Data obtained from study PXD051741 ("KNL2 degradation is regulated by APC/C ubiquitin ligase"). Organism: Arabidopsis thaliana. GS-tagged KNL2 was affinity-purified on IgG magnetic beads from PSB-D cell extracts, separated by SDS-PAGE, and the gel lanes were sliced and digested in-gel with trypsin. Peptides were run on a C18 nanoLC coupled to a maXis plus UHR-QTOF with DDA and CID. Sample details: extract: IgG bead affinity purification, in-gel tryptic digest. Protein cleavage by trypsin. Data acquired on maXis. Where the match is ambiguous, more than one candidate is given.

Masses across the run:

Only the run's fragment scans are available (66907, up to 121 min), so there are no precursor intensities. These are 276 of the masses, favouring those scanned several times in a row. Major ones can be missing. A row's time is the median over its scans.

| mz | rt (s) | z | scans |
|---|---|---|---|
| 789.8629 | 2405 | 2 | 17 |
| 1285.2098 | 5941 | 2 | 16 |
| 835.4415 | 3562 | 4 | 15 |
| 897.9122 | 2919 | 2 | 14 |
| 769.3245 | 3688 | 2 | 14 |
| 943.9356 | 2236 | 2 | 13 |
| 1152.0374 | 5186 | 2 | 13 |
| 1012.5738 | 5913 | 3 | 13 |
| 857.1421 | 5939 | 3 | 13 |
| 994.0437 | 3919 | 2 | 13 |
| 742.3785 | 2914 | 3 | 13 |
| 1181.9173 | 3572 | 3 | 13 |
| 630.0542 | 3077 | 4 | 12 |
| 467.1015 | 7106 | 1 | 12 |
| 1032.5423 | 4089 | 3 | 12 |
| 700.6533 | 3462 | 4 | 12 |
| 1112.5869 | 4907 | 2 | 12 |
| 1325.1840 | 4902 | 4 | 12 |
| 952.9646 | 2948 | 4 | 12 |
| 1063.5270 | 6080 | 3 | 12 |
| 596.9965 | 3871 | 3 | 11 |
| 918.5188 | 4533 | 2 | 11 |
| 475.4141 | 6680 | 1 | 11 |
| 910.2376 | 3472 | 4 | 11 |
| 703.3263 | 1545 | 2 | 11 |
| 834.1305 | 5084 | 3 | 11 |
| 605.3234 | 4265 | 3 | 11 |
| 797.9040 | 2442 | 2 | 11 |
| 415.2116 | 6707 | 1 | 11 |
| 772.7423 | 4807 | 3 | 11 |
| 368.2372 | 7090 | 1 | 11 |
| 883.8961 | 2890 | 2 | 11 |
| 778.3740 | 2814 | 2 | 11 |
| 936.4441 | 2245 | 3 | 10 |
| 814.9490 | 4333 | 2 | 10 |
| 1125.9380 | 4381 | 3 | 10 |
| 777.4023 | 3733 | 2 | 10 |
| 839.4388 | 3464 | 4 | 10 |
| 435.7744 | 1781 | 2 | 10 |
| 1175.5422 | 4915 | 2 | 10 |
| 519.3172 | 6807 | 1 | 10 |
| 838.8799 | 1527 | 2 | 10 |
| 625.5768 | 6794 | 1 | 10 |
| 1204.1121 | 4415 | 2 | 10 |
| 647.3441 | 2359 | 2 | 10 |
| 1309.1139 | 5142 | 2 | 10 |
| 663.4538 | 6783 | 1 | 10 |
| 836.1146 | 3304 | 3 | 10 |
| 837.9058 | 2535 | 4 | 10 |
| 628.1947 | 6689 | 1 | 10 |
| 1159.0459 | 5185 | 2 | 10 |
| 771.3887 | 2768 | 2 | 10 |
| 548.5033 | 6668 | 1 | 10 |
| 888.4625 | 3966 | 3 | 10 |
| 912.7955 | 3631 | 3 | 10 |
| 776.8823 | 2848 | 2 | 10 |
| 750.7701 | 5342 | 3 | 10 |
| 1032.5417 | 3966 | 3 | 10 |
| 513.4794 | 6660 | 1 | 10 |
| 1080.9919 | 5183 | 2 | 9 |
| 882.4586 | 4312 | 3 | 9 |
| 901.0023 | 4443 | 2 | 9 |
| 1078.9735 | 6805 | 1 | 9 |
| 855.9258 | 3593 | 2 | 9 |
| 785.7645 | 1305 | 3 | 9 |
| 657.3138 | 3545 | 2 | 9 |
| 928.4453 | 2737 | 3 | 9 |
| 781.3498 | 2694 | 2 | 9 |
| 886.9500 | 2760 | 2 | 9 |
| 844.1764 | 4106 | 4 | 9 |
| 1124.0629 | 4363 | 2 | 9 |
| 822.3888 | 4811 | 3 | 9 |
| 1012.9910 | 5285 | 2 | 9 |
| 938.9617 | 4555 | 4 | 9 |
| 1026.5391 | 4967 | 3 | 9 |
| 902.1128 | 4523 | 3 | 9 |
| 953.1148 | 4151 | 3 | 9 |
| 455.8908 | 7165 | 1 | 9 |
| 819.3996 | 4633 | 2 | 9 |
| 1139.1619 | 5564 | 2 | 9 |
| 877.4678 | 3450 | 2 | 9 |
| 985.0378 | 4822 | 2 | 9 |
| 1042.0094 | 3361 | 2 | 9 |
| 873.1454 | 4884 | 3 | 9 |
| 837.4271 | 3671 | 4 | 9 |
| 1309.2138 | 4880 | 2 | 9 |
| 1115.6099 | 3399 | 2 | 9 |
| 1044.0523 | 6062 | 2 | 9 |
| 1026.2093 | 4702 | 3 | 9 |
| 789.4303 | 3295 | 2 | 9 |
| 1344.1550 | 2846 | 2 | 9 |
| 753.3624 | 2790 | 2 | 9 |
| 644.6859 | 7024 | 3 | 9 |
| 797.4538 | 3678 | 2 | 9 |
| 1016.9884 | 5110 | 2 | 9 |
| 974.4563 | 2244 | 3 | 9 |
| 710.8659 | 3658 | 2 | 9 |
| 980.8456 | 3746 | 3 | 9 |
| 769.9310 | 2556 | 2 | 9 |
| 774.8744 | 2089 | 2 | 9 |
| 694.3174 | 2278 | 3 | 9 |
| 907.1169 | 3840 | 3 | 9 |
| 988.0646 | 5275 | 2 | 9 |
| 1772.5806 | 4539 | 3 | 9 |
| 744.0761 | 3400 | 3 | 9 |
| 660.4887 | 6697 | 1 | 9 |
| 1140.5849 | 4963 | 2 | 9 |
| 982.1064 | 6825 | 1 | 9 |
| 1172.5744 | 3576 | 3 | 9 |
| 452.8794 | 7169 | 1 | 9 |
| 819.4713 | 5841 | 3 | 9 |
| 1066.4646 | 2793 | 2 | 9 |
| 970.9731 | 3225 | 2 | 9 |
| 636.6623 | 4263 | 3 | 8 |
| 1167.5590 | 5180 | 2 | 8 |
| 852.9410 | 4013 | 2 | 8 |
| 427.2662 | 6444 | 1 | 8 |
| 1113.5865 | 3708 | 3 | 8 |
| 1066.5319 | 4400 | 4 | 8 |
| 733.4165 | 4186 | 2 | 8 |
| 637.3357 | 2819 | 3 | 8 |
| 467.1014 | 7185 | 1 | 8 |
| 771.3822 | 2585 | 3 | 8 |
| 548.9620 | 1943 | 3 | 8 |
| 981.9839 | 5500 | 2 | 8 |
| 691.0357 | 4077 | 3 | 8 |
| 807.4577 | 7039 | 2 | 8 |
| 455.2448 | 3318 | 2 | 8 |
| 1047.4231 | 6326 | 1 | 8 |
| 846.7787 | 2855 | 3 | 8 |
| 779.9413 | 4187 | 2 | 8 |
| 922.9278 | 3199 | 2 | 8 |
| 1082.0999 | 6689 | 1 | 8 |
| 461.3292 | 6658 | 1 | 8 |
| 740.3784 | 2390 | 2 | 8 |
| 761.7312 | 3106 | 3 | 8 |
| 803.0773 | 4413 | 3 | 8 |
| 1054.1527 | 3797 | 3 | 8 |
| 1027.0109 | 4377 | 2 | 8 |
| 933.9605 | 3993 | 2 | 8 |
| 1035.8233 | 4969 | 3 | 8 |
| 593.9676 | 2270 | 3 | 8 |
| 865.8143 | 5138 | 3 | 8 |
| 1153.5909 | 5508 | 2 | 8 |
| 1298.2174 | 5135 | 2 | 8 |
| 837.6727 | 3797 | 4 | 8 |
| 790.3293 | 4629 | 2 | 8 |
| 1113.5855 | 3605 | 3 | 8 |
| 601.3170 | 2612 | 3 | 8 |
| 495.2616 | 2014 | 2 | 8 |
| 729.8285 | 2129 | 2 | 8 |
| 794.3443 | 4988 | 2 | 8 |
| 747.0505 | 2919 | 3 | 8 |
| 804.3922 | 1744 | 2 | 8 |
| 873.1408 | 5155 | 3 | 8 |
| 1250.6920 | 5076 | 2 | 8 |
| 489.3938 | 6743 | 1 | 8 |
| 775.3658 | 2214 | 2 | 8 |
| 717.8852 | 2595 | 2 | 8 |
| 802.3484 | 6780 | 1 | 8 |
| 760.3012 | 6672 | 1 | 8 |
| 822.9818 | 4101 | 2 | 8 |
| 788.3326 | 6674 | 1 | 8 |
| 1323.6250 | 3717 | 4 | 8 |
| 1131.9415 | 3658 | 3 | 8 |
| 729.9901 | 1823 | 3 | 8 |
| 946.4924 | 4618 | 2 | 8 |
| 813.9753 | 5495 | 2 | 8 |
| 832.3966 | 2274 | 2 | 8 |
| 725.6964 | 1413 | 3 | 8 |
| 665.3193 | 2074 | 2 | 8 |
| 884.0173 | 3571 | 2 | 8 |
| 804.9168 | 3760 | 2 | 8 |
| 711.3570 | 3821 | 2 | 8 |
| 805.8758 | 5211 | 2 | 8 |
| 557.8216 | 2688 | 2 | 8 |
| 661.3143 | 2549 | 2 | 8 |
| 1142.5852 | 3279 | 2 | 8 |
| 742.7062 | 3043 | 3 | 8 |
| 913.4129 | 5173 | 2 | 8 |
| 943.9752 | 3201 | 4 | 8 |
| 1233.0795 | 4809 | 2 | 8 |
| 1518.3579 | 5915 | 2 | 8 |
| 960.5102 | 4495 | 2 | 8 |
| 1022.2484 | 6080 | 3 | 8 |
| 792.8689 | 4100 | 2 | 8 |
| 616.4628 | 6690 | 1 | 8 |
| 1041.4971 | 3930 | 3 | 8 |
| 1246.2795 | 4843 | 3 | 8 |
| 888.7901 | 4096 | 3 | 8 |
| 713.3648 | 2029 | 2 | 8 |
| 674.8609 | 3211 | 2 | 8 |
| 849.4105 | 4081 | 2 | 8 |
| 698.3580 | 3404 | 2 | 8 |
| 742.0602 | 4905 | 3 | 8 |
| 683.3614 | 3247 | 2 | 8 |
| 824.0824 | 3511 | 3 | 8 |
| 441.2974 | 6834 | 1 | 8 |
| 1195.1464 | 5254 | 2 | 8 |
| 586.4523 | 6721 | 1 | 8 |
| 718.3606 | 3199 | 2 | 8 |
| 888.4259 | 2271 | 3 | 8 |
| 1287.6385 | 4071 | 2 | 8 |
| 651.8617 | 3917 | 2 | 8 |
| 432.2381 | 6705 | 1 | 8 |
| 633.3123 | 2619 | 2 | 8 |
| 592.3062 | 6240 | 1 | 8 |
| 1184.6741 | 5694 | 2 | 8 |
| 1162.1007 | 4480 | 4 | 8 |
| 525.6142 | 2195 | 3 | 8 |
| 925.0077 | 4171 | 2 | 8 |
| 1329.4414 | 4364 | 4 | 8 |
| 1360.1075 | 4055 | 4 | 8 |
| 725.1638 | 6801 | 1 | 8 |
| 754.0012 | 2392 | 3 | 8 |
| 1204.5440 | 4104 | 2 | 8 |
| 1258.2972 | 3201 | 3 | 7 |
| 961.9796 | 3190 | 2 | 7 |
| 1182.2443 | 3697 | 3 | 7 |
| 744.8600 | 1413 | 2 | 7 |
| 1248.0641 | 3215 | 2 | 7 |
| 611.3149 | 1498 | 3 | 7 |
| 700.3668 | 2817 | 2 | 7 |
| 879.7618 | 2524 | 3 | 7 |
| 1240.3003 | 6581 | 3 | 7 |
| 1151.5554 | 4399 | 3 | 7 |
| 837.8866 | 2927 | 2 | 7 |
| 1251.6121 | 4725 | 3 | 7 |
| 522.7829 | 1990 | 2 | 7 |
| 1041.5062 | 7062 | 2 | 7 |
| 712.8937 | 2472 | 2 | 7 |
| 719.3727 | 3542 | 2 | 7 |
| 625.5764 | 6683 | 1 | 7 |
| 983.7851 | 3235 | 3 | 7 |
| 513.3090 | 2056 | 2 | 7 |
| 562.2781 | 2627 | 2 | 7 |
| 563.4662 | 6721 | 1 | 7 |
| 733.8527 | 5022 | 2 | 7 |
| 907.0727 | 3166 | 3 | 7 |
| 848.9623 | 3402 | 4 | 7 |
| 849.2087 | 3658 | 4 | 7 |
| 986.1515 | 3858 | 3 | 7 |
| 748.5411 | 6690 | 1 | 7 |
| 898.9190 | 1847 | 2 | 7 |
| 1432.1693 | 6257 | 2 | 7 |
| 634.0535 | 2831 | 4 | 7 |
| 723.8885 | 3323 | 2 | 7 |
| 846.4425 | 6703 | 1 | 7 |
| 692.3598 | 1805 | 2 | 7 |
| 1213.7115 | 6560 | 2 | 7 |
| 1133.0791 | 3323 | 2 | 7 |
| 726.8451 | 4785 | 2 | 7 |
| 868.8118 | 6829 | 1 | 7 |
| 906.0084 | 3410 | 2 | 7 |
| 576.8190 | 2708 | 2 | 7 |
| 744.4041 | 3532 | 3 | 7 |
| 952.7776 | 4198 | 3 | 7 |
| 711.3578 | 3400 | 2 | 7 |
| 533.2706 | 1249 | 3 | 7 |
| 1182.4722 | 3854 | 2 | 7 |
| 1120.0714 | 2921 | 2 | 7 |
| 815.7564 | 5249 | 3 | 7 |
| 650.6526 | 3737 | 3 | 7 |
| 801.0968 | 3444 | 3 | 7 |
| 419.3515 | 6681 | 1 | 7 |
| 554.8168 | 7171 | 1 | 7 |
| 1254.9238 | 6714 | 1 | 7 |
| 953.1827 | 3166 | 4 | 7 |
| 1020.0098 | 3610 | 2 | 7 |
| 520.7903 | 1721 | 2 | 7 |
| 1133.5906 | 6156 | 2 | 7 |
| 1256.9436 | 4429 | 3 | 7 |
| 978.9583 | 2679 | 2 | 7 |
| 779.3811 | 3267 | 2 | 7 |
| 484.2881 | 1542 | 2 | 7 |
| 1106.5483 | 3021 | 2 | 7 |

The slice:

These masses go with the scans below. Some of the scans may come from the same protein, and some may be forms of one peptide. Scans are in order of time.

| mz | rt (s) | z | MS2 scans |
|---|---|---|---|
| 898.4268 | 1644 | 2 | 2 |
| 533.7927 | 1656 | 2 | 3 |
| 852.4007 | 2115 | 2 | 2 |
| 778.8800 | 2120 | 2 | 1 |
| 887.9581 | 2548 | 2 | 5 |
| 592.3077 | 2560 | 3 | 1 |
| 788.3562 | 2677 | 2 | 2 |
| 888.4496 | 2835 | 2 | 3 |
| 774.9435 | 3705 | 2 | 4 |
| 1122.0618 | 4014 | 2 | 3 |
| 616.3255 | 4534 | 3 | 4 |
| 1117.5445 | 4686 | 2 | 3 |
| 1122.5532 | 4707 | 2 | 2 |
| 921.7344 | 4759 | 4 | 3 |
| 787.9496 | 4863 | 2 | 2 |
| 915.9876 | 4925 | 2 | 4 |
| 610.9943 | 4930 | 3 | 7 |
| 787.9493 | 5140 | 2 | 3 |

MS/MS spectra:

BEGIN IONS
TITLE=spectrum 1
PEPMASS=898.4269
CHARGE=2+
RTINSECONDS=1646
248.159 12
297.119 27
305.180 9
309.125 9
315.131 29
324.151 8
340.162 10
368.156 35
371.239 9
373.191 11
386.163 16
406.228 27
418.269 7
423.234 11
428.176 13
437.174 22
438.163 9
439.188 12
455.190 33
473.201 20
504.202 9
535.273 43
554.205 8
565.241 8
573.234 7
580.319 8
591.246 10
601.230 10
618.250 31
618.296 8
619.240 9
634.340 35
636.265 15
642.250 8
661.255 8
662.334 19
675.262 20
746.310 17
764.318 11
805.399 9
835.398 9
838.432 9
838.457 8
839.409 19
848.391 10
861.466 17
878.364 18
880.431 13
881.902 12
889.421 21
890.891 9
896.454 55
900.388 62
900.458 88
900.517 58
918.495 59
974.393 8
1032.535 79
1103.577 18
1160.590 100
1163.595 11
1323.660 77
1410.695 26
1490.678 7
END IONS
Assignments:
248.159	y2 +TK
305.180	y3 +G
406.228	y4 +T
535.273	y5 +E
634.340	y6 +V
861.466	y9 +GAV
918.495	y10 +G
1032.535	y11 +N
1103.577	y12 +A
1160.590	y13 +G
1323.660	y14 +Y
662.334	y14^2+
1410.695	y15 +S
315.131	b3 +EAN
386.163	b4 +A
473.201	b5 +S
636.265	b6 +Y
764.318	b8 +GA
878.364	b9 +N
297.119	b3-H2O
368.156	b4-H2O
455.190	b5-H2O
618.250	b6-H2O
619.240	b6-NH3
675.262	b7-H2O
746.310	b8-H2O
974.393	b11-H2O
889.421	parent-H2O^2+
Likeliest peptide: EANASYGANGGAVVETGTK
Certainty: 99%
From: External alternative NAD(P)H-ubiquinone oxidoreductase B2, mitochondrial (NDB2, Q94BV7)

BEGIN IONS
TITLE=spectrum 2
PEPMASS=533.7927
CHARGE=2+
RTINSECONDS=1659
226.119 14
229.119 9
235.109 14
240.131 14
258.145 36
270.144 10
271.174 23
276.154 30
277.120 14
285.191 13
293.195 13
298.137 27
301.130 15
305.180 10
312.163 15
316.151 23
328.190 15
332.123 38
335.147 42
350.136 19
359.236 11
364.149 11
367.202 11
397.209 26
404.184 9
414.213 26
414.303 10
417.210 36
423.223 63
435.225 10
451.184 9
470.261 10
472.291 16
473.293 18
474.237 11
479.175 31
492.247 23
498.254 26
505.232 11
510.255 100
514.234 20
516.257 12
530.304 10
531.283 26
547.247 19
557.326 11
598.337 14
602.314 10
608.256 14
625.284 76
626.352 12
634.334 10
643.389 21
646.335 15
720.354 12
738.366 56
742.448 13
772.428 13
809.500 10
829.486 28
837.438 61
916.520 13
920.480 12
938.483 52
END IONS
Assignments:
276.154	y2 +EK
423.223	y3 +F
510.255	y4 +S
625.284	y5 +D
738.366	y6 +I
837.438	y7 +V
938.483	y8 +T
557.326	b5
920.480	b8 +SFE
258.145	y2-H2O
492.247	y4-H2O
608.256	y5-NH3
720.354	y6-H2O
626.352	b6-H2O
298.137	IDS-H2O internal
316.151	IDS internal
332.123	DSF-H2O internal
350.136	DSF internal
364.149	SFE internal
479.175	DSFE internal
Likeliest peptide: KTVIDSFEK
Certainty: 99%
From: External alternative NAD(P)H-ubiquinone oxidoreductase B2, mitochondrial (NDB2, Q94BV7)

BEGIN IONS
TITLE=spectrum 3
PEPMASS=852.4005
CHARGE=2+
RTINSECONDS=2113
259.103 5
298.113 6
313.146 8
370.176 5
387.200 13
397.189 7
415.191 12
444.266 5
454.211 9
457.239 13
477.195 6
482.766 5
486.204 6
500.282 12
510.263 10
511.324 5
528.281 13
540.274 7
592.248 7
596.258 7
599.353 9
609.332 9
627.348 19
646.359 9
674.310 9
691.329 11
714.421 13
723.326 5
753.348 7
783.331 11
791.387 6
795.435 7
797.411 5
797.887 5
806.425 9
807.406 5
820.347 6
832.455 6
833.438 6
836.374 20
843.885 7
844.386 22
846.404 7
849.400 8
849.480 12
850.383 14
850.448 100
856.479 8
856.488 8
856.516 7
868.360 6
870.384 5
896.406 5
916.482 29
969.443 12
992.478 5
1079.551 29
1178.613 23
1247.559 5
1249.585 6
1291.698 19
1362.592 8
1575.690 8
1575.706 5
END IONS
Assignments:
454.211	y3 +C(cam)FK
783.331	y6 +EAE
896.406	y7 +L
1247.559	y10 +TSY
1362.592	y11 +D
1575.706	y13 +NV
457.239	b4
540.274	b5-H2O
843.885	parent-NH3^2+
Likeliest peptide: KNVDTSYLEAEC(cam)FK
Certainty: 90%
From: External alternative NAD(P)H-ubiquinone oxidoreductase B2, mitochondrial (NDB2, Q94BV7)

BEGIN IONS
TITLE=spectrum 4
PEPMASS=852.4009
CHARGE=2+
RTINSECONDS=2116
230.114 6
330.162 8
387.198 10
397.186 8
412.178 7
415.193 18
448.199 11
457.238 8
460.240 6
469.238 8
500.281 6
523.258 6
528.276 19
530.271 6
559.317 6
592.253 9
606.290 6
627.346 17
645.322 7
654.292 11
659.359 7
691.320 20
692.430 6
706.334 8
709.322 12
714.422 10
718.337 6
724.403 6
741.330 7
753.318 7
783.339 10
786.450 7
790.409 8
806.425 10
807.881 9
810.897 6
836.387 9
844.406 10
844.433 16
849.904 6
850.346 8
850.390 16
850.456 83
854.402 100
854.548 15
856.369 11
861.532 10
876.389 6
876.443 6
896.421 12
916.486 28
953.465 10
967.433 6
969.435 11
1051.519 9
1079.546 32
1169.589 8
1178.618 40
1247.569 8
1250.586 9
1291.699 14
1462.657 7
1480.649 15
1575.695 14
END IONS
Same precursor as scan 3 and at about the same time. The peaks in common include scan 3's b4, y6, y7, y10 and y13.
Assignments:
654.292	y5
783.339	y6 +E
896.421	y7 +L
1247.569	y10 +TSY
1575.695	y13 +NVD
457.238	b4
645.322	b6 +TS
1250.586	b11
Likeliest peptide: KNVDTSYLEAEC(cam)FK
Certainty: 90%
From: External alternative NAD(P)H-ubiquinone oxidoreductase B2, mitochondrial (NDB2, Q94BV7)

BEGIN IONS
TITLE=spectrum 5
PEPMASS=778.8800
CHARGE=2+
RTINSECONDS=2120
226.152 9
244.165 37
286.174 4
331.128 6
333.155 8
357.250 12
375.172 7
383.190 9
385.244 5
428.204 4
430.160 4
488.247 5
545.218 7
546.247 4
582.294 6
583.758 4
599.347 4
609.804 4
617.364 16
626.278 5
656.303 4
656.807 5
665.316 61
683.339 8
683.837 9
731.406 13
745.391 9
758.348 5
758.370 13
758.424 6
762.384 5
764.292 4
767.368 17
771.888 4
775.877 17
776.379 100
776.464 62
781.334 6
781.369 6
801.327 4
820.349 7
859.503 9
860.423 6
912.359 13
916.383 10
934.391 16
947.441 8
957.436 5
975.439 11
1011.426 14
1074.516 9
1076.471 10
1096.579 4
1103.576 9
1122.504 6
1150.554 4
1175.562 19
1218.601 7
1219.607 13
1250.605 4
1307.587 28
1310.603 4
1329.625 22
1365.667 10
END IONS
Assignments:
947.441	y7
1175.562	y9 +VE
1329.625	y11 +PG
665.316	y11^2+
656.807	y11-NH3^2+
Likeliest peptide: NIPGVEENC(cam)HFLK
Certainty: 65%
From: External alternative NAD(P)H-ubiquinone oxidoreductase B2, mitochondrial (NDB2, Q94BV7) (or a close relative), if the peptide is right

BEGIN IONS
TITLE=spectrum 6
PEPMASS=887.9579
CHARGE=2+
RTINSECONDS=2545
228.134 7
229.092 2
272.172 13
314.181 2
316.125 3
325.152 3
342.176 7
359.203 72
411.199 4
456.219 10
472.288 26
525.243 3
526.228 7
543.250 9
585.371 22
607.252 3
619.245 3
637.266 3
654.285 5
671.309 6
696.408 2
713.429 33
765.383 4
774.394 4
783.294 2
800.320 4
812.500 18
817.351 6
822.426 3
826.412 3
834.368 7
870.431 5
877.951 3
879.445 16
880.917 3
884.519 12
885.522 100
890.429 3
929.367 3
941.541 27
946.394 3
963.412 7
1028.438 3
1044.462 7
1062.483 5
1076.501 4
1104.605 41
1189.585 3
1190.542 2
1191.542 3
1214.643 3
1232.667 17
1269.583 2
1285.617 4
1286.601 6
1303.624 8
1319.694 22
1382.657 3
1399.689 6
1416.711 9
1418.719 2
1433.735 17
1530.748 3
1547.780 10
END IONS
Assignments:
272.172	y2 +PR
359.203	y3 +S
472.288	y4 +I
585.371	y5 +I
713.429	y6 +Q
812.500	y7 +V
941.541	y8 +E
1104.605	y9 +Y
1232.667	y10 +Q
1319.694	y11 +S
1433.735	y12 +N
1547.780	y13 +N
774.394	y13^2+
228.134	b2 +NL
342.176	b3 +N
456.219	b4 +N
543.250	b5 +S
671.309	b6 +Q
834.368	b7 +Y
963.412	b8 +E
1062.483	b9 +V
1190.542	b10 +Q
1303.624	b11 +I
1416.711	b12 +I
696.408	y6-NH3
1214.643	y10-H2O
1530.748	y13-NH3
765.383	y13-H2O^2+
822.426	y14-NH3^2+
325.152	b3-NH3
525.243	b5-H2O
526.228	b5-NH3
654.285	b6-NH3
817.351	b7-NH3
946.394	b8-NH3
1285.617	b11-H2O
1286.601	b11-NH3
1399.689	b12-NH3
314.181	a3
879.445	parent-NH3^2+
229.092	NN internal
316.125	NNS internal
1191.542	b10 isotope
Likeliest peptide: NLNNSQYEVQIISPR
Certainty: 99%
From: External alternative NAD(P)H-ubiquinone oxidoreductase B2, mitochondrial (NDB2, Q94BV7)

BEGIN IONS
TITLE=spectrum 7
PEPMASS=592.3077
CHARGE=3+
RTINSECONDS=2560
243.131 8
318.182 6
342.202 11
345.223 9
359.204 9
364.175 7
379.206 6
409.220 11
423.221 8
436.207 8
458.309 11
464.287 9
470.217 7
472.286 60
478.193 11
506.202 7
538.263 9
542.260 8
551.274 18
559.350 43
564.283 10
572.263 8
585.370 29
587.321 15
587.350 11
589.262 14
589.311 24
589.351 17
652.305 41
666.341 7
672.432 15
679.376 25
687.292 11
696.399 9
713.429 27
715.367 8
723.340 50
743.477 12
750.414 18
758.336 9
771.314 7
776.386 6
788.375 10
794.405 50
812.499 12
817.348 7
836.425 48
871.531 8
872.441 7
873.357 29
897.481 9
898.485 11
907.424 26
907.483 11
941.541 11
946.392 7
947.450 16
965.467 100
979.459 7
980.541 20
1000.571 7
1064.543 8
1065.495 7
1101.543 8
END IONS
The same neutral mass as scan 6, in a different charge state and at about the same time. The peaks in common include that scan's y3, y4, y5, y6, y7 and y8.
Assignments:
359.204	y3 +SPR
472.286	y4 +I
585.370	y5 +I
713.429	y6 +Q
812.499	y7 +V
941.541	y8 +E
696.399	y6-NH3
817.348	b7-NH3
946.392	b8-NH3
Likeliest peptide: NLNNSQYEVQIISPR
Certainty: 90%
From: External alternative NAD(P)H-ubiquinone oxidoreductase B2, mitochondrial (NDB2, Q94BV7)

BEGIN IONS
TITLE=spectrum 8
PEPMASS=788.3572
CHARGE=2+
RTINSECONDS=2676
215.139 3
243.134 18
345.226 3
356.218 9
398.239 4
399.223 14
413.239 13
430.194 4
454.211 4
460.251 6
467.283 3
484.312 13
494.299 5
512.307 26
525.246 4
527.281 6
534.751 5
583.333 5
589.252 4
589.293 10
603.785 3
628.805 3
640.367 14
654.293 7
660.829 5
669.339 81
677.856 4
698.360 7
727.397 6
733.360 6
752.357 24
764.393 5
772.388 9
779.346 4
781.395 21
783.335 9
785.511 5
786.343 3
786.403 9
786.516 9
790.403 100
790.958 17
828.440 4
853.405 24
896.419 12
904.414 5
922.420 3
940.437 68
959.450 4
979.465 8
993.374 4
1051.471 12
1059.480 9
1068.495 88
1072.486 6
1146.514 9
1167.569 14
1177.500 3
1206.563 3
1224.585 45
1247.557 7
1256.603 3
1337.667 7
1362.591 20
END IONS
Against scan 3, this peptide measures about 128.09 Da lighter. Recurring here: that scan's y3, y6, y7, y10 and y11.
Assignments:
454.211	y3 +C(cam)FK
654.293	y5 +AE
783.335	y6 +E
896.419	y7 +L
1059.480	y8 +Y
1146.514	y9 +S
1247.557	y10 +T
1362.591	y11 +D
430.194	b4
922.420	b8
904.414	b8-H2O
779.346	parent-H2O^2+
Likeliest peptide: NVDTSYLEAEC(cam)FK
Certainty: 90%
From: External alternative NAD(P)H-ubiquinone oxidoreductase B2, mitochondrial (NDB2, Q94BV7)

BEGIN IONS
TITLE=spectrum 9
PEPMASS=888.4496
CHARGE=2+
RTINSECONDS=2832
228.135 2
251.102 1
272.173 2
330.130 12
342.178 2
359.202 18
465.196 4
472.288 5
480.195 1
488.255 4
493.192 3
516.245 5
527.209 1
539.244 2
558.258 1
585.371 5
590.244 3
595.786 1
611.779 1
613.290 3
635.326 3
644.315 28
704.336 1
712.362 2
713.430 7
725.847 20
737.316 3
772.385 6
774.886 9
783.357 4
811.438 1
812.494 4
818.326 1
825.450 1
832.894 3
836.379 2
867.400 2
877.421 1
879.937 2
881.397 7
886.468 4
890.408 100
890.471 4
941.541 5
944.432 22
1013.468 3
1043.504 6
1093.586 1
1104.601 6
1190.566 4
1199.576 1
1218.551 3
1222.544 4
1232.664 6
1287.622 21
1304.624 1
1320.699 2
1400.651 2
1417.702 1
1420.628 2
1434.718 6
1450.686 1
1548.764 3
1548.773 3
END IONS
Compared with scan 7, the neutral mass is about 0.98 Da heavier. Shared peaks include that scan's y3, y4, y5, y6, y7 and y8.
Assignments:
272.173	y2 +PR
359.202	y3 +S
472.288	y4 +I
585.371	y5 +I
713.430	y6 +Q
812.494	y7 +V
941.541	y8 +E
1104.601	y9 +Y
1232.664	y10 +Q
1434.718	y12 +N(deam)S
1548.764	y13 +N
774.886	y13^2+
228.135	b2 +NL
342.178	b3 +N
1304.624	b11
1417.702	b12 +I
527.209	b5-NH3
818.326	b7-NH3
1400.651	b12-NH3
879.937	parent-NH3^2+
Likeliest peptide: NLNN(deam)SQYEVQIISPR
Certainty: 80%
From: External alternative NAD(P)H-ubiquinone oxidoreductase B2, mitochondrial (NDB2, Q94BV7), if the peptide is right

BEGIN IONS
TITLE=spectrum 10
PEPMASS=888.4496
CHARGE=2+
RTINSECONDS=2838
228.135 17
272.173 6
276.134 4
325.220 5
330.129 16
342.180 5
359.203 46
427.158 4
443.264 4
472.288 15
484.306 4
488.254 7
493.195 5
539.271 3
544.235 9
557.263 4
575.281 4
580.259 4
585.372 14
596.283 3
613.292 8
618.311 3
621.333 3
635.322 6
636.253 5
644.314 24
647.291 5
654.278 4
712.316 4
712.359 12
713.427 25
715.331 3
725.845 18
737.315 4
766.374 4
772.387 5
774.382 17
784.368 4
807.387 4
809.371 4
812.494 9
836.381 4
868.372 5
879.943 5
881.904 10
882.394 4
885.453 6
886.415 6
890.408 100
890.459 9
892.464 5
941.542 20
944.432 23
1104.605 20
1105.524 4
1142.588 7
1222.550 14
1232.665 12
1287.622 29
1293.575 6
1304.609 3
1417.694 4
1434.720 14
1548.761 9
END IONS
Against scan 7, the neutral mass is about 0.98 Da heavier. Shared peaks include scan 7's y3, y4, y5, y6, y7 and y8.
Assignments:
272.173	y2 +PR
359.203	y3 +S
472.288	y4 +I
585.372	y5 +I
713.427	y6 +Q
812.494	y7 +V
941.542	y8 +E
1104.605	y9 +Y
1232.665	y10 +Q
1434.720	y12 +N(deam)S
1548.761	y13 +N
228.135	b2 +NL
342.180	b3 +N
544.235	b5 +N(deam)S
1304.609	b11
1417.694	b12 +I
766.374	y13-NH3^2+
654.278	b6-H2O
879.943	parent-NH3^2+
Likeliest peptide: NLNN(deam)SQYEVQIISPR
Certainty: 98%
From: External alternative NAD(P)H-ubiquinone oxidoreductase B2, mitochondrial (NDB2, Q94BV7)

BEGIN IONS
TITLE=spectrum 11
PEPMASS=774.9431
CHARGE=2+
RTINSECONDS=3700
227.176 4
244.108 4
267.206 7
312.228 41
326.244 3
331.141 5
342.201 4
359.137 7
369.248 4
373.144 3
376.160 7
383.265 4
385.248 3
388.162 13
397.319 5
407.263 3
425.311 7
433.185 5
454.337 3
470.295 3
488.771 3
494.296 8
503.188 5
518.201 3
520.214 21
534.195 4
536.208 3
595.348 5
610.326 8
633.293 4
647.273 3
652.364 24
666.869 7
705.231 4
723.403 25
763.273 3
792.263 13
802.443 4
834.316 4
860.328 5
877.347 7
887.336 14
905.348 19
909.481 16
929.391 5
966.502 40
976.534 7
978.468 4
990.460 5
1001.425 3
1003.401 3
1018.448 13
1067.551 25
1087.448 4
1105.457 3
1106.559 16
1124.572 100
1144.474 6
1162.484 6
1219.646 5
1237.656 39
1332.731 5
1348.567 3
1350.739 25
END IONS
Assignments:
407.263	y3 +FLK
494.296	y4 +S
595.348	y5 +T
652.364	y6 +G
723.403	y7 +A
909.481	y8 +W
966.502	y9 +G
1067.551	y10 +T
1124.572	y11 +G
1237.656	y12 +L
1350.739	y13 +L
312.228	b3 +VVL
425.311	b4 +L
1106.559	y11-H2O
1219.646	y12-H2O
610.326	y12-H2O^2+
1332.731	y13-H2O
666.869	y13-H2O^2+
397.319	a4
227.176	LL internal
244.108	GW internal
326.244	VLL internal
383.265	VLLG internal
Likeliest peptide: VVLLGTGWAGTSFLK
Certainty: 99%
From: External alternative NAD(P)H-ubiquinone oxidoreductase B2, mitochondrial (NDB2, Q94BV7)

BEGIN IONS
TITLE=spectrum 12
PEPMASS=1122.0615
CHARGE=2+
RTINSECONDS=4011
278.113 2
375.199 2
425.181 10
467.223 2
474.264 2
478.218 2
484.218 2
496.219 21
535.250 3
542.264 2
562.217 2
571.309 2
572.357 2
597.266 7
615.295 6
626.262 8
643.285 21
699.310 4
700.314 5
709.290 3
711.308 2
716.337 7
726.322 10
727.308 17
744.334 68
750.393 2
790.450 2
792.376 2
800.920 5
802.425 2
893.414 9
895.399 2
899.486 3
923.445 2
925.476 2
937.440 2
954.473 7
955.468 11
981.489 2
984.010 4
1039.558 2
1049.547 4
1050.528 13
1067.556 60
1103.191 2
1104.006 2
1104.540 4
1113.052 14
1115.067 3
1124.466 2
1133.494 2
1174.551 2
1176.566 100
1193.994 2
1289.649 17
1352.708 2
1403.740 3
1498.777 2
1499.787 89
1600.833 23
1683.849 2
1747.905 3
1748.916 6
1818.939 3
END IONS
Assignments:
375.199	y3 +EAR
474.264	y4 +V
893.414	y8
1176.566	y11 +PSV
1289.649	y12 +L
1499.787	y14 +PL
750.393	y14^2+
1600.833	y15 +T
800.920	y15^2+
1747.905	y16 +F
1818.939	y17 +A
278.113	b2 +NY
425.181	b3 +F
496.219	b4 +A
643.285	b5 +F
744.334	b6 +T
954.473	b8 +PL
1067.556	b9 +L
626.262	b5-NH3
726.322	b6-H2O
727.308	b6-NH3
937.440	b8-NH3
1049.547	b9-H2O
1050.528	b9-NH3
615.295	a5
716.337	a6
1039.558	a9
1113.052	parent-H2O^2+
1748.916	y16 isotope
Likeliest peptide: NYFAFTPLLPSVTC(cam)GTVEAR
Certainty: 99%
From: External alternative NAD(P)H-ubiquinone oxidoreductase B2, mitochondrial (NDB2, Q94BV7) (or a close relative)

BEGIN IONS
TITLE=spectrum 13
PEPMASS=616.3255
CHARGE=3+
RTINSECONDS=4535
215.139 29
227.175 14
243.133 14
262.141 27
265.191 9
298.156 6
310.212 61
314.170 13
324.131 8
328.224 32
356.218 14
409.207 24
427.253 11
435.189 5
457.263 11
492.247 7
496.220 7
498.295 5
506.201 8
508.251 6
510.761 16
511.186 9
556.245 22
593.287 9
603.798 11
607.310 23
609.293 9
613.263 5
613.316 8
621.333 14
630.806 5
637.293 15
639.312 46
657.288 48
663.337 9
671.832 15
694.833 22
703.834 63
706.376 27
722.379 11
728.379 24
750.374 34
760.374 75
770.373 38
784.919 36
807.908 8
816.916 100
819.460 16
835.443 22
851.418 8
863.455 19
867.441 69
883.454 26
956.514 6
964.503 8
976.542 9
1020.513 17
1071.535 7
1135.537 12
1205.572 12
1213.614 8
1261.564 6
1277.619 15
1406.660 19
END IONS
Assignments:
262.141	y2 +DK
409.207	y3 +F
556.245	y4 +M(ox)
657.288	y5 +T
770.373	y6 +L
883.454	y7 +I
1020.513	y8 +H
510.761	y8^2+
1135.537	y9 +D
603.798	y10^2+ +A
1277.619	y11 +A
639.312	y11^2+
1406.660	y12 +E
703.834	y12^2+
760.374	y13^2+ +L
816.916	y14^2+ +L
867.441	y15^2+ +T
215.139	b2 +IT
328.224	b3 +L
964.503	b9
492.247	y4-CH4SO
593.287	y5-CH4SO
706.376	y6-CH4SO
819.460	y7-CH4SO
956.514	y8-CH4SO
1213.614	y11-CH4SO
607.310	y11-CH4SO^2+
630.806	y11-NH3^2+
671.832	y12-CH4SO^2+
694.833	y12-H2O^2+
728.379	y13-CH4SO^2+
784.919	y14-CH4SO^2+
807.908	y14-H2O^2+
835.443	y15-CH4SO^2+
310.212	b3-H2O
227.175	LL internal
243.133	LE internal
314.170	LEA internal
324.131	ADH internal
356.218	LLE internal
427.253	LLEA internal
457.263	TLLE internal
511.186	TM(ox)FD internal
Likeliest peptide: ITLLEAADHILTM(ox)FDK
Certainty: 99%
From: External alternative NAD(P)H-ubiquinone oxidoreductase B2, mitochondrial (NDB2, Q94BV7) (or a close relative)

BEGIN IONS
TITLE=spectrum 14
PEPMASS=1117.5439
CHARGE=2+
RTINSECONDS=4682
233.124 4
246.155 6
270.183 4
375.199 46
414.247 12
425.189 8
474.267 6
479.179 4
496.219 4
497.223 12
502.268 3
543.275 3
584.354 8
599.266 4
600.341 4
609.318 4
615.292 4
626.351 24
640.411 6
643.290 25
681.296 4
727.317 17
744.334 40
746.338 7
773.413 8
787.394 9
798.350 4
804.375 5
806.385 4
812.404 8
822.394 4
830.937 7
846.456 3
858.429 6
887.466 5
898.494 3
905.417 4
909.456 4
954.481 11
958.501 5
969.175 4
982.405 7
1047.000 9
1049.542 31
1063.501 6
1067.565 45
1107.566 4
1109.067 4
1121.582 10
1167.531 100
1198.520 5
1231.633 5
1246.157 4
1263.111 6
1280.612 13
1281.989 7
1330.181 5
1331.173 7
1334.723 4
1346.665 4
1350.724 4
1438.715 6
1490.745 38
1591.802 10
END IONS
Relative to scan 12, the neutral mass is about 9.04 Da lighter. Recurring here: scan 12's b3, b4, b5, b6, b8, b9, y3 and y4. Moved by the same mass: scan 12's y11 to 1167.531, y12 to 1280.612, y14 to 1490.745, y15 to 1591.802.
Assignments:
246.155	y2 +AR
375.199	y3 +E
474.267	y4 +V
1167.531	y11
1280.612	y12 +L
1490.745	y14 +PL
1591.802	y15 +T
425.189	b3 +NYF
496.219	b4 +A
643.290	b5 +F
744.334	b6 +T
954.481	b8 +PL
1067.565	b9 +L
1350.724	b12 +PSV
787.394	y15-H2O^2+
727.317	b6-NH3
1049.542	b9-H2O
615.292	a5
Likeliest peptide: NYFAFTPLLPSVTC(triox)GTVEAR
Certainty: 80%
From: External alternative NAD(P)H-ubiquinone oxidoreductase B2, mitochondrial (NDB2, Q94BV7) (or a close relative), if the peptide is right

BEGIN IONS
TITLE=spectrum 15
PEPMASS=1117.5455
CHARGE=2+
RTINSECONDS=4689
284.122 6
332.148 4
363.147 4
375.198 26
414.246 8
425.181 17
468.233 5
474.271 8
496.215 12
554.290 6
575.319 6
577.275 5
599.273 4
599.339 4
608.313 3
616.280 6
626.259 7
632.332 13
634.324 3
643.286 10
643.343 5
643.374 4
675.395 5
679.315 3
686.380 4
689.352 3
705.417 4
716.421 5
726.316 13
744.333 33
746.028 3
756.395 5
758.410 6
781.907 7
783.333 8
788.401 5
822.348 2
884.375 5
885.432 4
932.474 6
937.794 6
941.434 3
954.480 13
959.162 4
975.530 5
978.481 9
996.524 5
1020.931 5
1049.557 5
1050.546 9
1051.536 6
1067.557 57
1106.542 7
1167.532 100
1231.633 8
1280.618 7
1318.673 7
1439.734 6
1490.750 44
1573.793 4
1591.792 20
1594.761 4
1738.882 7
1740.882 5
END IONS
Compared with scan 12, the neutral mass is about 9.03 Da lighter. The peaks in common include scan 12's b3, b4, b5, b6, b8, b9, y3 and y4. Moved by the same mass: that scan's y8 to 884.375, y11 to 1167.532, y12 to 1280.618, y14 to 1490.750, y15 to 1591.792.
Assignments:
375.198	y3 +EAR
474.271	y4 +V
575.319	y5 +T
632.332	y6 +G
783.333	y7 +C(triox)
884.375	y8 +T
1167.532	y11 +PSV
1280.618	y12 +L
1490.750	y14 +PL
1591.792	y15 +T
1738.882	y16 +F
425.181	b3 +NYF
496.215	b4 +A
643.286	b5 +F
744.333	b6 +T
954.480	b8 +PL
1067.557	b9 +L
1573.793	y15-H2O
1051.536	y19-H2O^2+
626.259	b5-NH3
726.316	b6-H2O
1049.557	b9-H2O
1050.546	b9-NH3
Likeliest peptide: NYFAFTPLLPSVTC(triox)GTVEAR
Certainty: 90%
From: External alternative NAD(P)H-ubiquinone oxidoreductase B2, mitochondrial (NDB2, Q94BV7) (or a close relative)

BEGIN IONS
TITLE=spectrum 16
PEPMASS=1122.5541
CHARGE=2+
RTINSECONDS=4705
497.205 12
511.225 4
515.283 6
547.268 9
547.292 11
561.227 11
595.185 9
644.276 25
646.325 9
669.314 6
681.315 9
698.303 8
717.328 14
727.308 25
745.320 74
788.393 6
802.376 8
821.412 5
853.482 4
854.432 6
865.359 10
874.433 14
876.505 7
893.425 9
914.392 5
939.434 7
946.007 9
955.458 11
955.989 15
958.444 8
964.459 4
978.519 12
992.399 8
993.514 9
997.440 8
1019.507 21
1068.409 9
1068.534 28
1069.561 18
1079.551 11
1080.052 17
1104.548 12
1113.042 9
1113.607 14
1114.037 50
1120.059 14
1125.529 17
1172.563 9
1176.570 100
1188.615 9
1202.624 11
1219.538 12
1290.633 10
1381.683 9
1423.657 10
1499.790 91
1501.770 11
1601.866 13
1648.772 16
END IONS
Relative to scan 12, this peptide measures about 0.99 Da heavier. Shared peaks include scan 12's y8, y11 and y14. Shifted by that mass: scan 12's b4 to 497.205, b5 to 644.276, b6 to 745.320, b8 to 955.458, b9 to 1068.534.
Assignments:
893.425	y8
1176.570	y11 +PSV
1499.790	y14 +PLL
497.205	b4
644.276	b5 +F
745.320	b6 +T
955.458	b8 +PL
1068.534	b9 +L
727.308	b6-H2O
717.328	a6
1114.037	parent-NH3^2+
Likeliest peptide: N(deam)YFAFTPLLPSVTC(cam)GTVEAR
Certainty: 85%
From: External alternative NAD(P)H-ubiquinone oxidoreductase B2, mitochondrial (NDB2, Q94BV7) (or a close relative)

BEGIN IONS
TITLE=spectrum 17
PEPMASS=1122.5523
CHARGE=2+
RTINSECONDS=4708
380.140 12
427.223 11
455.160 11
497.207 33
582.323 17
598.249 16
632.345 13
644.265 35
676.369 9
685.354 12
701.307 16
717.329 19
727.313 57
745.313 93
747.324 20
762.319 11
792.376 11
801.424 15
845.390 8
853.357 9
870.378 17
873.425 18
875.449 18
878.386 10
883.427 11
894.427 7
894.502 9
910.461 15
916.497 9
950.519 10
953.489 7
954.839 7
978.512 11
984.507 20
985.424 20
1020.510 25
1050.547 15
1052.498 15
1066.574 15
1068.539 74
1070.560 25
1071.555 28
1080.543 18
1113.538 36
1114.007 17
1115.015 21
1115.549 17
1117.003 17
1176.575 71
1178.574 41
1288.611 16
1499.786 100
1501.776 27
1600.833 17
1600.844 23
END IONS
Same precursor as scan 16 and at about the same time. Shared peaks include that scan's b4, b5, b6, b9, y11 and y14.
Assignments:
632.345	y6
792.376	y7 +C(cam)
1176.575	y11
1499.786	y14 +PLL
1600.833	y15 +T
497.207	b4
644.265	b5 +F
745.313	b6 +T
1068.539	b9 +PLL
727.313	b6-H2O
1050.547	b9-H2O
1113.538	parent-H2O^2+
Likeliest peptide: N(deam)YFAFTPLLPSVTC(cam)GTVEAR
Certainty: 70%
From: External alternative NAD(P)H-ubiquinone oxidoreductase B2, mitochondrial (NDB2, Q94BV7) (or a close relative), if the peptide is right

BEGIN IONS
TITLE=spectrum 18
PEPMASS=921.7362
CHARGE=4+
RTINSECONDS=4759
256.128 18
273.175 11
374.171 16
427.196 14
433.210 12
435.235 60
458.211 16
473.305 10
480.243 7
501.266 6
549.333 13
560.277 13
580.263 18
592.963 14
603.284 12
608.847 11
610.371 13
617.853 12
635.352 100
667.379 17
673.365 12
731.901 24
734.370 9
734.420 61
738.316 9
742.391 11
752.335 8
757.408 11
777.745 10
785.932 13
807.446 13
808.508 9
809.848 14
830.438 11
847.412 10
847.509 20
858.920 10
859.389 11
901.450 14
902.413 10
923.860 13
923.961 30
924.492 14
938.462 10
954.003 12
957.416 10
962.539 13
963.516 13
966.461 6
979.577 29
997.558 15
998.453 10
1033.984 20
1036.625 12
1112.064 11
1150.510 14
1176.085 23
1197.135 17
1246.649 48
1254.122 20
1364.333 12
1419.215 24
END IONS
Assignments:
435.235	y3 +YPR
635.352	y5 +SL
734.420	y6 +V
847.509	y7 +L
962.539	y8 +D
1176.085	y20^2+
1254.122	y22^2+ +GV
610.371	b5
808.508	b7 +VV
979.577	b10 +GGG
617.853	b13^2+ +PTG
667.379	b14^2+ +V
731.901	b15^2+ +E
997.558	b20^2+
1197.135	b23^2+ +HDF
1246.649	b24^2+ +V
1419.215	b27^2+ +TED
608.847	b13-H2O^2+
256.128	GPT internal
433.210	GVEF internal
Likeliest peptide: ILHFVVVGGGPTGVEFAAELHDFVTEDLVSLYPR
Certainty: 90%
From: External alternative NAD(P)H-ubiquinone oxidoreductase B2, mitochondrial (NDB2, Q94BV7)

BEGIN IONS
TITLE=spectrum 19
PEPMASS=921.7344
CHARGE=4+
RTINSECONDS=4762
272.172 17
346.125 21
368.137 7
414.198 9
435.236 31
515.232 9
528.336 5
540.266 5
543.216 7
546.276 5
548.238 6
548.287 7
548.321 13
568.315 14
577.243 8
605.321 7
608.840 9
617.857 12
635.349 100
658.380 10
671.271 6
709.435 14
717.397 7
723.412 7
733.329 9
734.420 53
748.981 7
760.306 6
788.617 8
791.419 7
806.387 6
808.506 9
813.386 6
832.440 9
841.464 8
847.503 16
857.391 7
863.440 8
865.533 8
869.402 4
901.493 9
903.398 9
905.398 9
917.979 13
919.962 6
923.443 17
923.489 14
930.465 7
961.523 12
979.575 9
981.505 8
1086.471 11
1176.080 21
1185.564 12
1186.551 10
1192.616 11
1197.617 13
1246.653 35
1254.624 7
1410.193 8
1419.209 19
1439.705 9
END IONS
Same precursor as scan 18 and at about the same time. Shared peaks include that scan's b13^2+, b24^2+, b27^2+, y3, y5, y6, y7 and y20^2+.
Assignments:
272.172	y2 +PR
435.236	y3 +Y
548.321	y4 +L
635.349	y5 +S
734.420	y6 +V
847.503	y7 +L
1192.616	y10 +TED
1176.080	y20^2+
1410.193	y26^2+
709.435	b6
808.506	b7 +V
865.533	b8 +G
979.575	b10 +GG
617.857	b13^2+ +PTG
1246.653	b24^2+
1419.209	b27^2+ +TED
717.397	y6-NH3
608.840	b13-H2O^2+
658.380	b14-H2O^2+
346.125	TED internal
Likeliest peptide: ILHFVVVGGGPTGVEFAAELHDFVTEDLVSLYPR
Certainty: 90%
From: External alternative NAD(P)H-ubiquinone oxidoreductase B2, mitochondrial (NDB2, Q94BV7)

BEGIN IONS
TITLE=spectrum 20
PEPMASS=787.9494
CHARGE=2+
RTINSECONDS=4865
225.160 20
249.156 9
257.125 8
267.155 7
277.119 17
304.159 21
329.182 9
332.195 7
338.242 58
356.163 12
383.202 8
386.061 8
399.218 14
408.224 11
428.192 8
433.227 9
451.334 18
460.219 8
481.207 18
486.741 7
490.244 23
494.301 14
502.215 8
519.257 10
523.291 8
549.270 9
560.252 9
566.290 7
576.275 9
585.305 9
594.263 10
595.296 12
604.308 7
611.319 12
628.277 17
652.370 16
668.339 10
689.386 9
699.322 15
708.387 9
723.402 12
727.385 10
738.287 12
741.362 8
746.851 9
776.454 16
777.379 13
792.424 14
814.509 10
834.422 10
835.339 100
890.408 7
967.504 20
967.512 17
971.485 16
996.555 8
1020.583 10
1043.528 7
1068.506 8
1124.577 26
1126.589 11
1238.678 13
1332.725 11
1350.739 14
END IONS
Assignments:
494.301	y4
652.370	y6 +GT
723.402	y7 +A
1124.577	y11
1350.739	y13 +LL
225.160	b2 +(+26)-VV
338.242	b3 +L
451.334	b4 +L
1332.725	y13-H2O
329.182	LGTG internal
Likeliest peptide: (+26)-VVLLGTGWAGTSFLK
Certainty: 40%
From: External alternative NAD(P)H-ubiquinone oxidoreductase B2, mitochondrial (NDB2, Q94BV7), if the peptide is right

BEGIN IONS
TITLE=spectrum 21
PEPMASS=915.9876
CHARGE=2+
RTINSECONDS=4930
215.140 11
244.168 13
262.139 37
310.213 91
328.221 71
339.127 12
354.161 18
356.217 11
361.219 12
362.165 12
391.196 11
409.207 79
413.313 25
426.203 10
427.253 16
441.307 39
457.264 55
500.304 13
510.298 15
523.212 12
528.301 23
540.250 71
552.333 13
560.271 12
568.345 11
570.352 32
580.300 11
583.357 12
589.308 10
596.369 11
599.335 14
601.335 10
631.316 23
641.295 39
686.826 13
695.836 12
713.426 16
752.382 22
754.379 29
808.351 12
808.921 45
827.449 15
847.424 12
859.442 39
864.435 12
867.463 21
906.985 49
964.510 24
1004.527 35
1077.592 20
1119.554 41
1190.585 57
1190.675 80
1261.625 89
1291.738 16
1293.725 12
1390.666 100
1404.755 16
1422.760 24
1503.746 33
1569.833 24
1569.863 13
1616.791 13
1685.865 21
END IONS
Against scan 13, the neutral mass is about 15.99 Da lighter. Recurring here: scan 13's b2, b3, b9, y2 and y3. Moved by the same mass: that scan's y4 to 540.250, y5 to 641.295, y6 to 754.379, y7 to 867.463, y8 to 1004.527.
Assignments:
262.139	y2 +DK
409.207	y3 +F
540.250	y4 +M
641.295	y5 +T
754.379	y6 +L
867.463	y7 +I
1004.527	y8 +H
1119.554	y9 +D
1190.585	y10 +A
1261.625	y11 +A
631.316	y11^2+
1390.666	y12 +E
695.836	y12^2+
1503.746	y13 +L
752.382	y13^2+
808.921	y14^2+ +L
859.442	y15^2+ +T
215.140	b2 +IT
328.221	b3 +L
441.307	b4 +L
570.352	b5 +E
827.449	b8 +AAD
964.510	b9 +H
1077.592	b10 +I
1190.675	b11 +L
1291.738	b12 +T
1422.760	b13 +M
1569.833	b14 +F
391.196	y3-H2O
686.826	y12-H2O^2+
310.213	b3-H2O
552.333	b5-H2O
1404.755	b13-H2O
413.313	a4
906.985	parent-H2O^2+
356.217	LLE internal
427.253	LLEA internal
457.264	TLLE internal
Likeliest peptide: ITLLEAADHILTMFDK
Certainty: 99%
From: External alternative NAD(P)H-ubiquinone oxidoreductase B2, mitochondrial (NDB2, Q94BV7) (or a close relative)

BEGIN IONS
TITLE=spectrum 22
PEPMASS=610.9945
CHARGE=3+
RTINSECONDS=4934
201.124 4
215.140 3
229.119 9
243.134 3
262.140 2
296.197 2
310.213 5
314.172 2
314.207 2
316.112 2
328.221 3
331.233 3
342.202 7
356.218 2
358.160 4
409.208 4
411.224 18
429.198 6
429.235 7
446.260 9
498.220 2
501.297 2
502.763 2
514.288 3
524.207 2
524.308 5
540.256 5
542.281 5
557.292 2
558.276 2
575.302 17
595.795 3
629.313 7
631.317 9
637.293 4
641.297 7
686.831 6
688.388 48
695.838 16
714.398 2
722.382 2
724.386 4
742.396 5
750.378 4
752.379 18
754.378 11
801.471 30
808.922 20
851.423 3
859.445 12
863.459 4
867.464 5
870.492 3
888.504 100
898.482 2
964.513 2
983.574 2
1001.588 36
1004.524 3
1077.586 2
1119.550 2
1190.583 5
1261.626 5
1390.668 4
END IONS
The same neutral mass as scan 21, in a different charge state and at about the same time. Shared peaks include that scan's y10, y11, y11^2+, y12, y12^2+, y13^2+, y14^2+ and y15^2+.
Assignments:
262.140	y2 +DK
409.208	y3 +F
641.297	y5 +TM
754.378	y6 +L
867.464	y7 +I
1004.524	y8 +H
502.763	y8^2+
1119.550	y9 +D
1190.583	y10 +A
595.795	y10^2+
1261.626	y11 +A
631.317	y11^2+
1390.668	y12 +E
695.838	y12^2+
752.379	y13^2+ +L
808.922	y14^2+ +L
859.445	y15^2+ +T
215.140	b2 +IT
328.221	b3 +L
964.513	b9
1077.586	b10 +I
686.831	y12-H2O^2+
310.213	b3-H2O
314.172	LEA internal
356.218	LLE internal
Likeliest peptide: ITLLEAADHILTMFDK
Certainty: 99%
From: External alternative NAD(P)H-ubiquinone oxidoreductase B2, mitochondrial (NDB2, Q94BV7) (or a close relative)

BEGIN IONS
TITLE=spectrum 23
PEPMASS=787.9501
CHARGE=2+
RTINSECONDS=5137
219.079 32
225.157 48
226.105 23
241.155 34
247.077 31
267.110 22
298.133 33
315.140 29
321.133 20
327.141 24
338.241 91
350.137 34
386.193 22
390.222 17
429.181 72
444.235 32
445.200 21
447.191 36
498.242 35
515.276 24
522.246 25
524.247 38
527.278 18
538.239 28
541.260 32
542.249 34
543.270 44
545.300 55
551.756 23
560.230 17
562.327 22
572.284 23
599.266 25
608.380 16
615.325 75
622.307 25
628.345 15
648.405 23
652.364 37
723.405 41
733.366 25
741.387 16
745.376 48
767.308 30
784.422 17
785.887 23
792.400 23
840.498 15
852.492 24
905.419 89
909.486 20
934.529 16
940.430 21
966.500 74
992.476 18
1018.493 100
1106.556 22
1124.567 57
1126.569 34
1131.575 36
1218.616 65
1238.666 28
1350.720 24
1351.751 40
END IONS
Against scan 11, the neutral mass is about 26.01 Da heavier. Recurring here: scan 11's y6, y7, y8, y9, y11 and y13. Shifted by that mass: that scan's b3 to 338.241.
Assignments:
652.364	y6
723.405	y7 +A
909.486	y8 +W
966.500	y9 +G
1124.567	y11 +GT
1350.720	y13 +LL
225.157	b2 +(+26)-VV
338.241	b3 +L
852.492	b8
1106.556	y11-H2O
648.405	b7-H2O
Likeliest peptide: (+26)-VVLLGTGWAGTSFLK
Certainty: 80%
From: External alternative NAD(P)H-ubiquinone oxidoreductase B2, mitochondrial (NDB2, Q94BV7), if the peptide is right

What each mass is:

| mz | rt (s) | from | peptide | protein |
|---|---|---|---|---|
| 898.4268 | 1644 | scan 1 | EANASYGANGGAVVETGTK | NDB2 |
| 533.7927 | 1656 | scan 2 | KTVIDSFEK | NDB2 |
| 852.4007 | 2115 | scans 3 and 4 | KNVDTSYLEAEC(cam)FK | NDB2 |
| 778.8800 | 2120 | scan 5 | NIPGVEENC(cam)HFLK (uncertain) | NDB2 (or a close relative), if the peptide is right |
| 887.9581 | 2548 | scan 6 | NLNNSQYEVQIISPR | NDB2 |
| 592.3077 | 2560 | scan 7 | NLNNSQYEVQIISPR | NDB2 |
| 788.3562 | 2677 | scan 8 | NVDTSYLEAEC(cam)FK | NDB2 |
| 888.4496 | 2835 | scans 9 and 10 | NLNN(deam)SQYEVQIISPR | NDB2 |
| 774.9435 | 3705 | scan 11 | VVLLGTGWAGTSFLK | NDB2 |
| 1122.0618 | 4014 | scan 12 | NYFAFTPLLPSVTC(cam)GTVEAR | NDB2 (or a close relative) |
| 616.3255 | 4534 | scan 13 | ITLLEAADHILTM(ox)FDK | NDB2 (or a close relative) |
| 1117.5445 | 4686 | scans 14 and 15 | NYFAFTPLLPSVTC(triox)GTVEAR | NDB2 (or a close relative) |
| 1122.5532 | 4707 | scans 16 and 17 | N(deam)YFAFTPLLPSVTC(cam)GTVEAR | NDB2 (or a close relative) |
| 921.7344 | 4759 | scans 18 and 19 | ILHFVVVGGGPTGVEFAAELHDFVTEDLVSLYPR | NDB2 |
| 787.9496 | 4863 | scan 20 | (+26)-VVLLGTGWAGTSFLK (only a guess) | NDB2, if the peptide is right |
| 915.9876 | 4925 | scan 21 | ITLLEAADHILTMFDK | NDB2 (or a close relative) |
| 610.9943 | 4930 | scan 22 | ITLLEAADHILTMFDK | NDB2 (or a close relative) |
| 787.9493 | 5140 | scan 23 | (+26)-VVLLGTGWAGTSFLK (uncertain) | NDB2, if the peptide is right |

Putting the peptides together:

- Scans 1, 2, 3, 4, 6, 7, 8, 10, 11, 12, 13, 15, 16, 18, 19, 21 and 22: 9 peptides of External alternative NAD(P)H-ubiquinone oxidoreductase B2, mitochondrial (NDB2, Q94BV7). These scans cover residues 39-57, 61-110, 122-135, 200-208, 222-255 and 262-277 of its 582 residues. 2 of the peptides could also come from a close relative. Scans 5, 9, 14, 17, 20 and 23 may belong here too.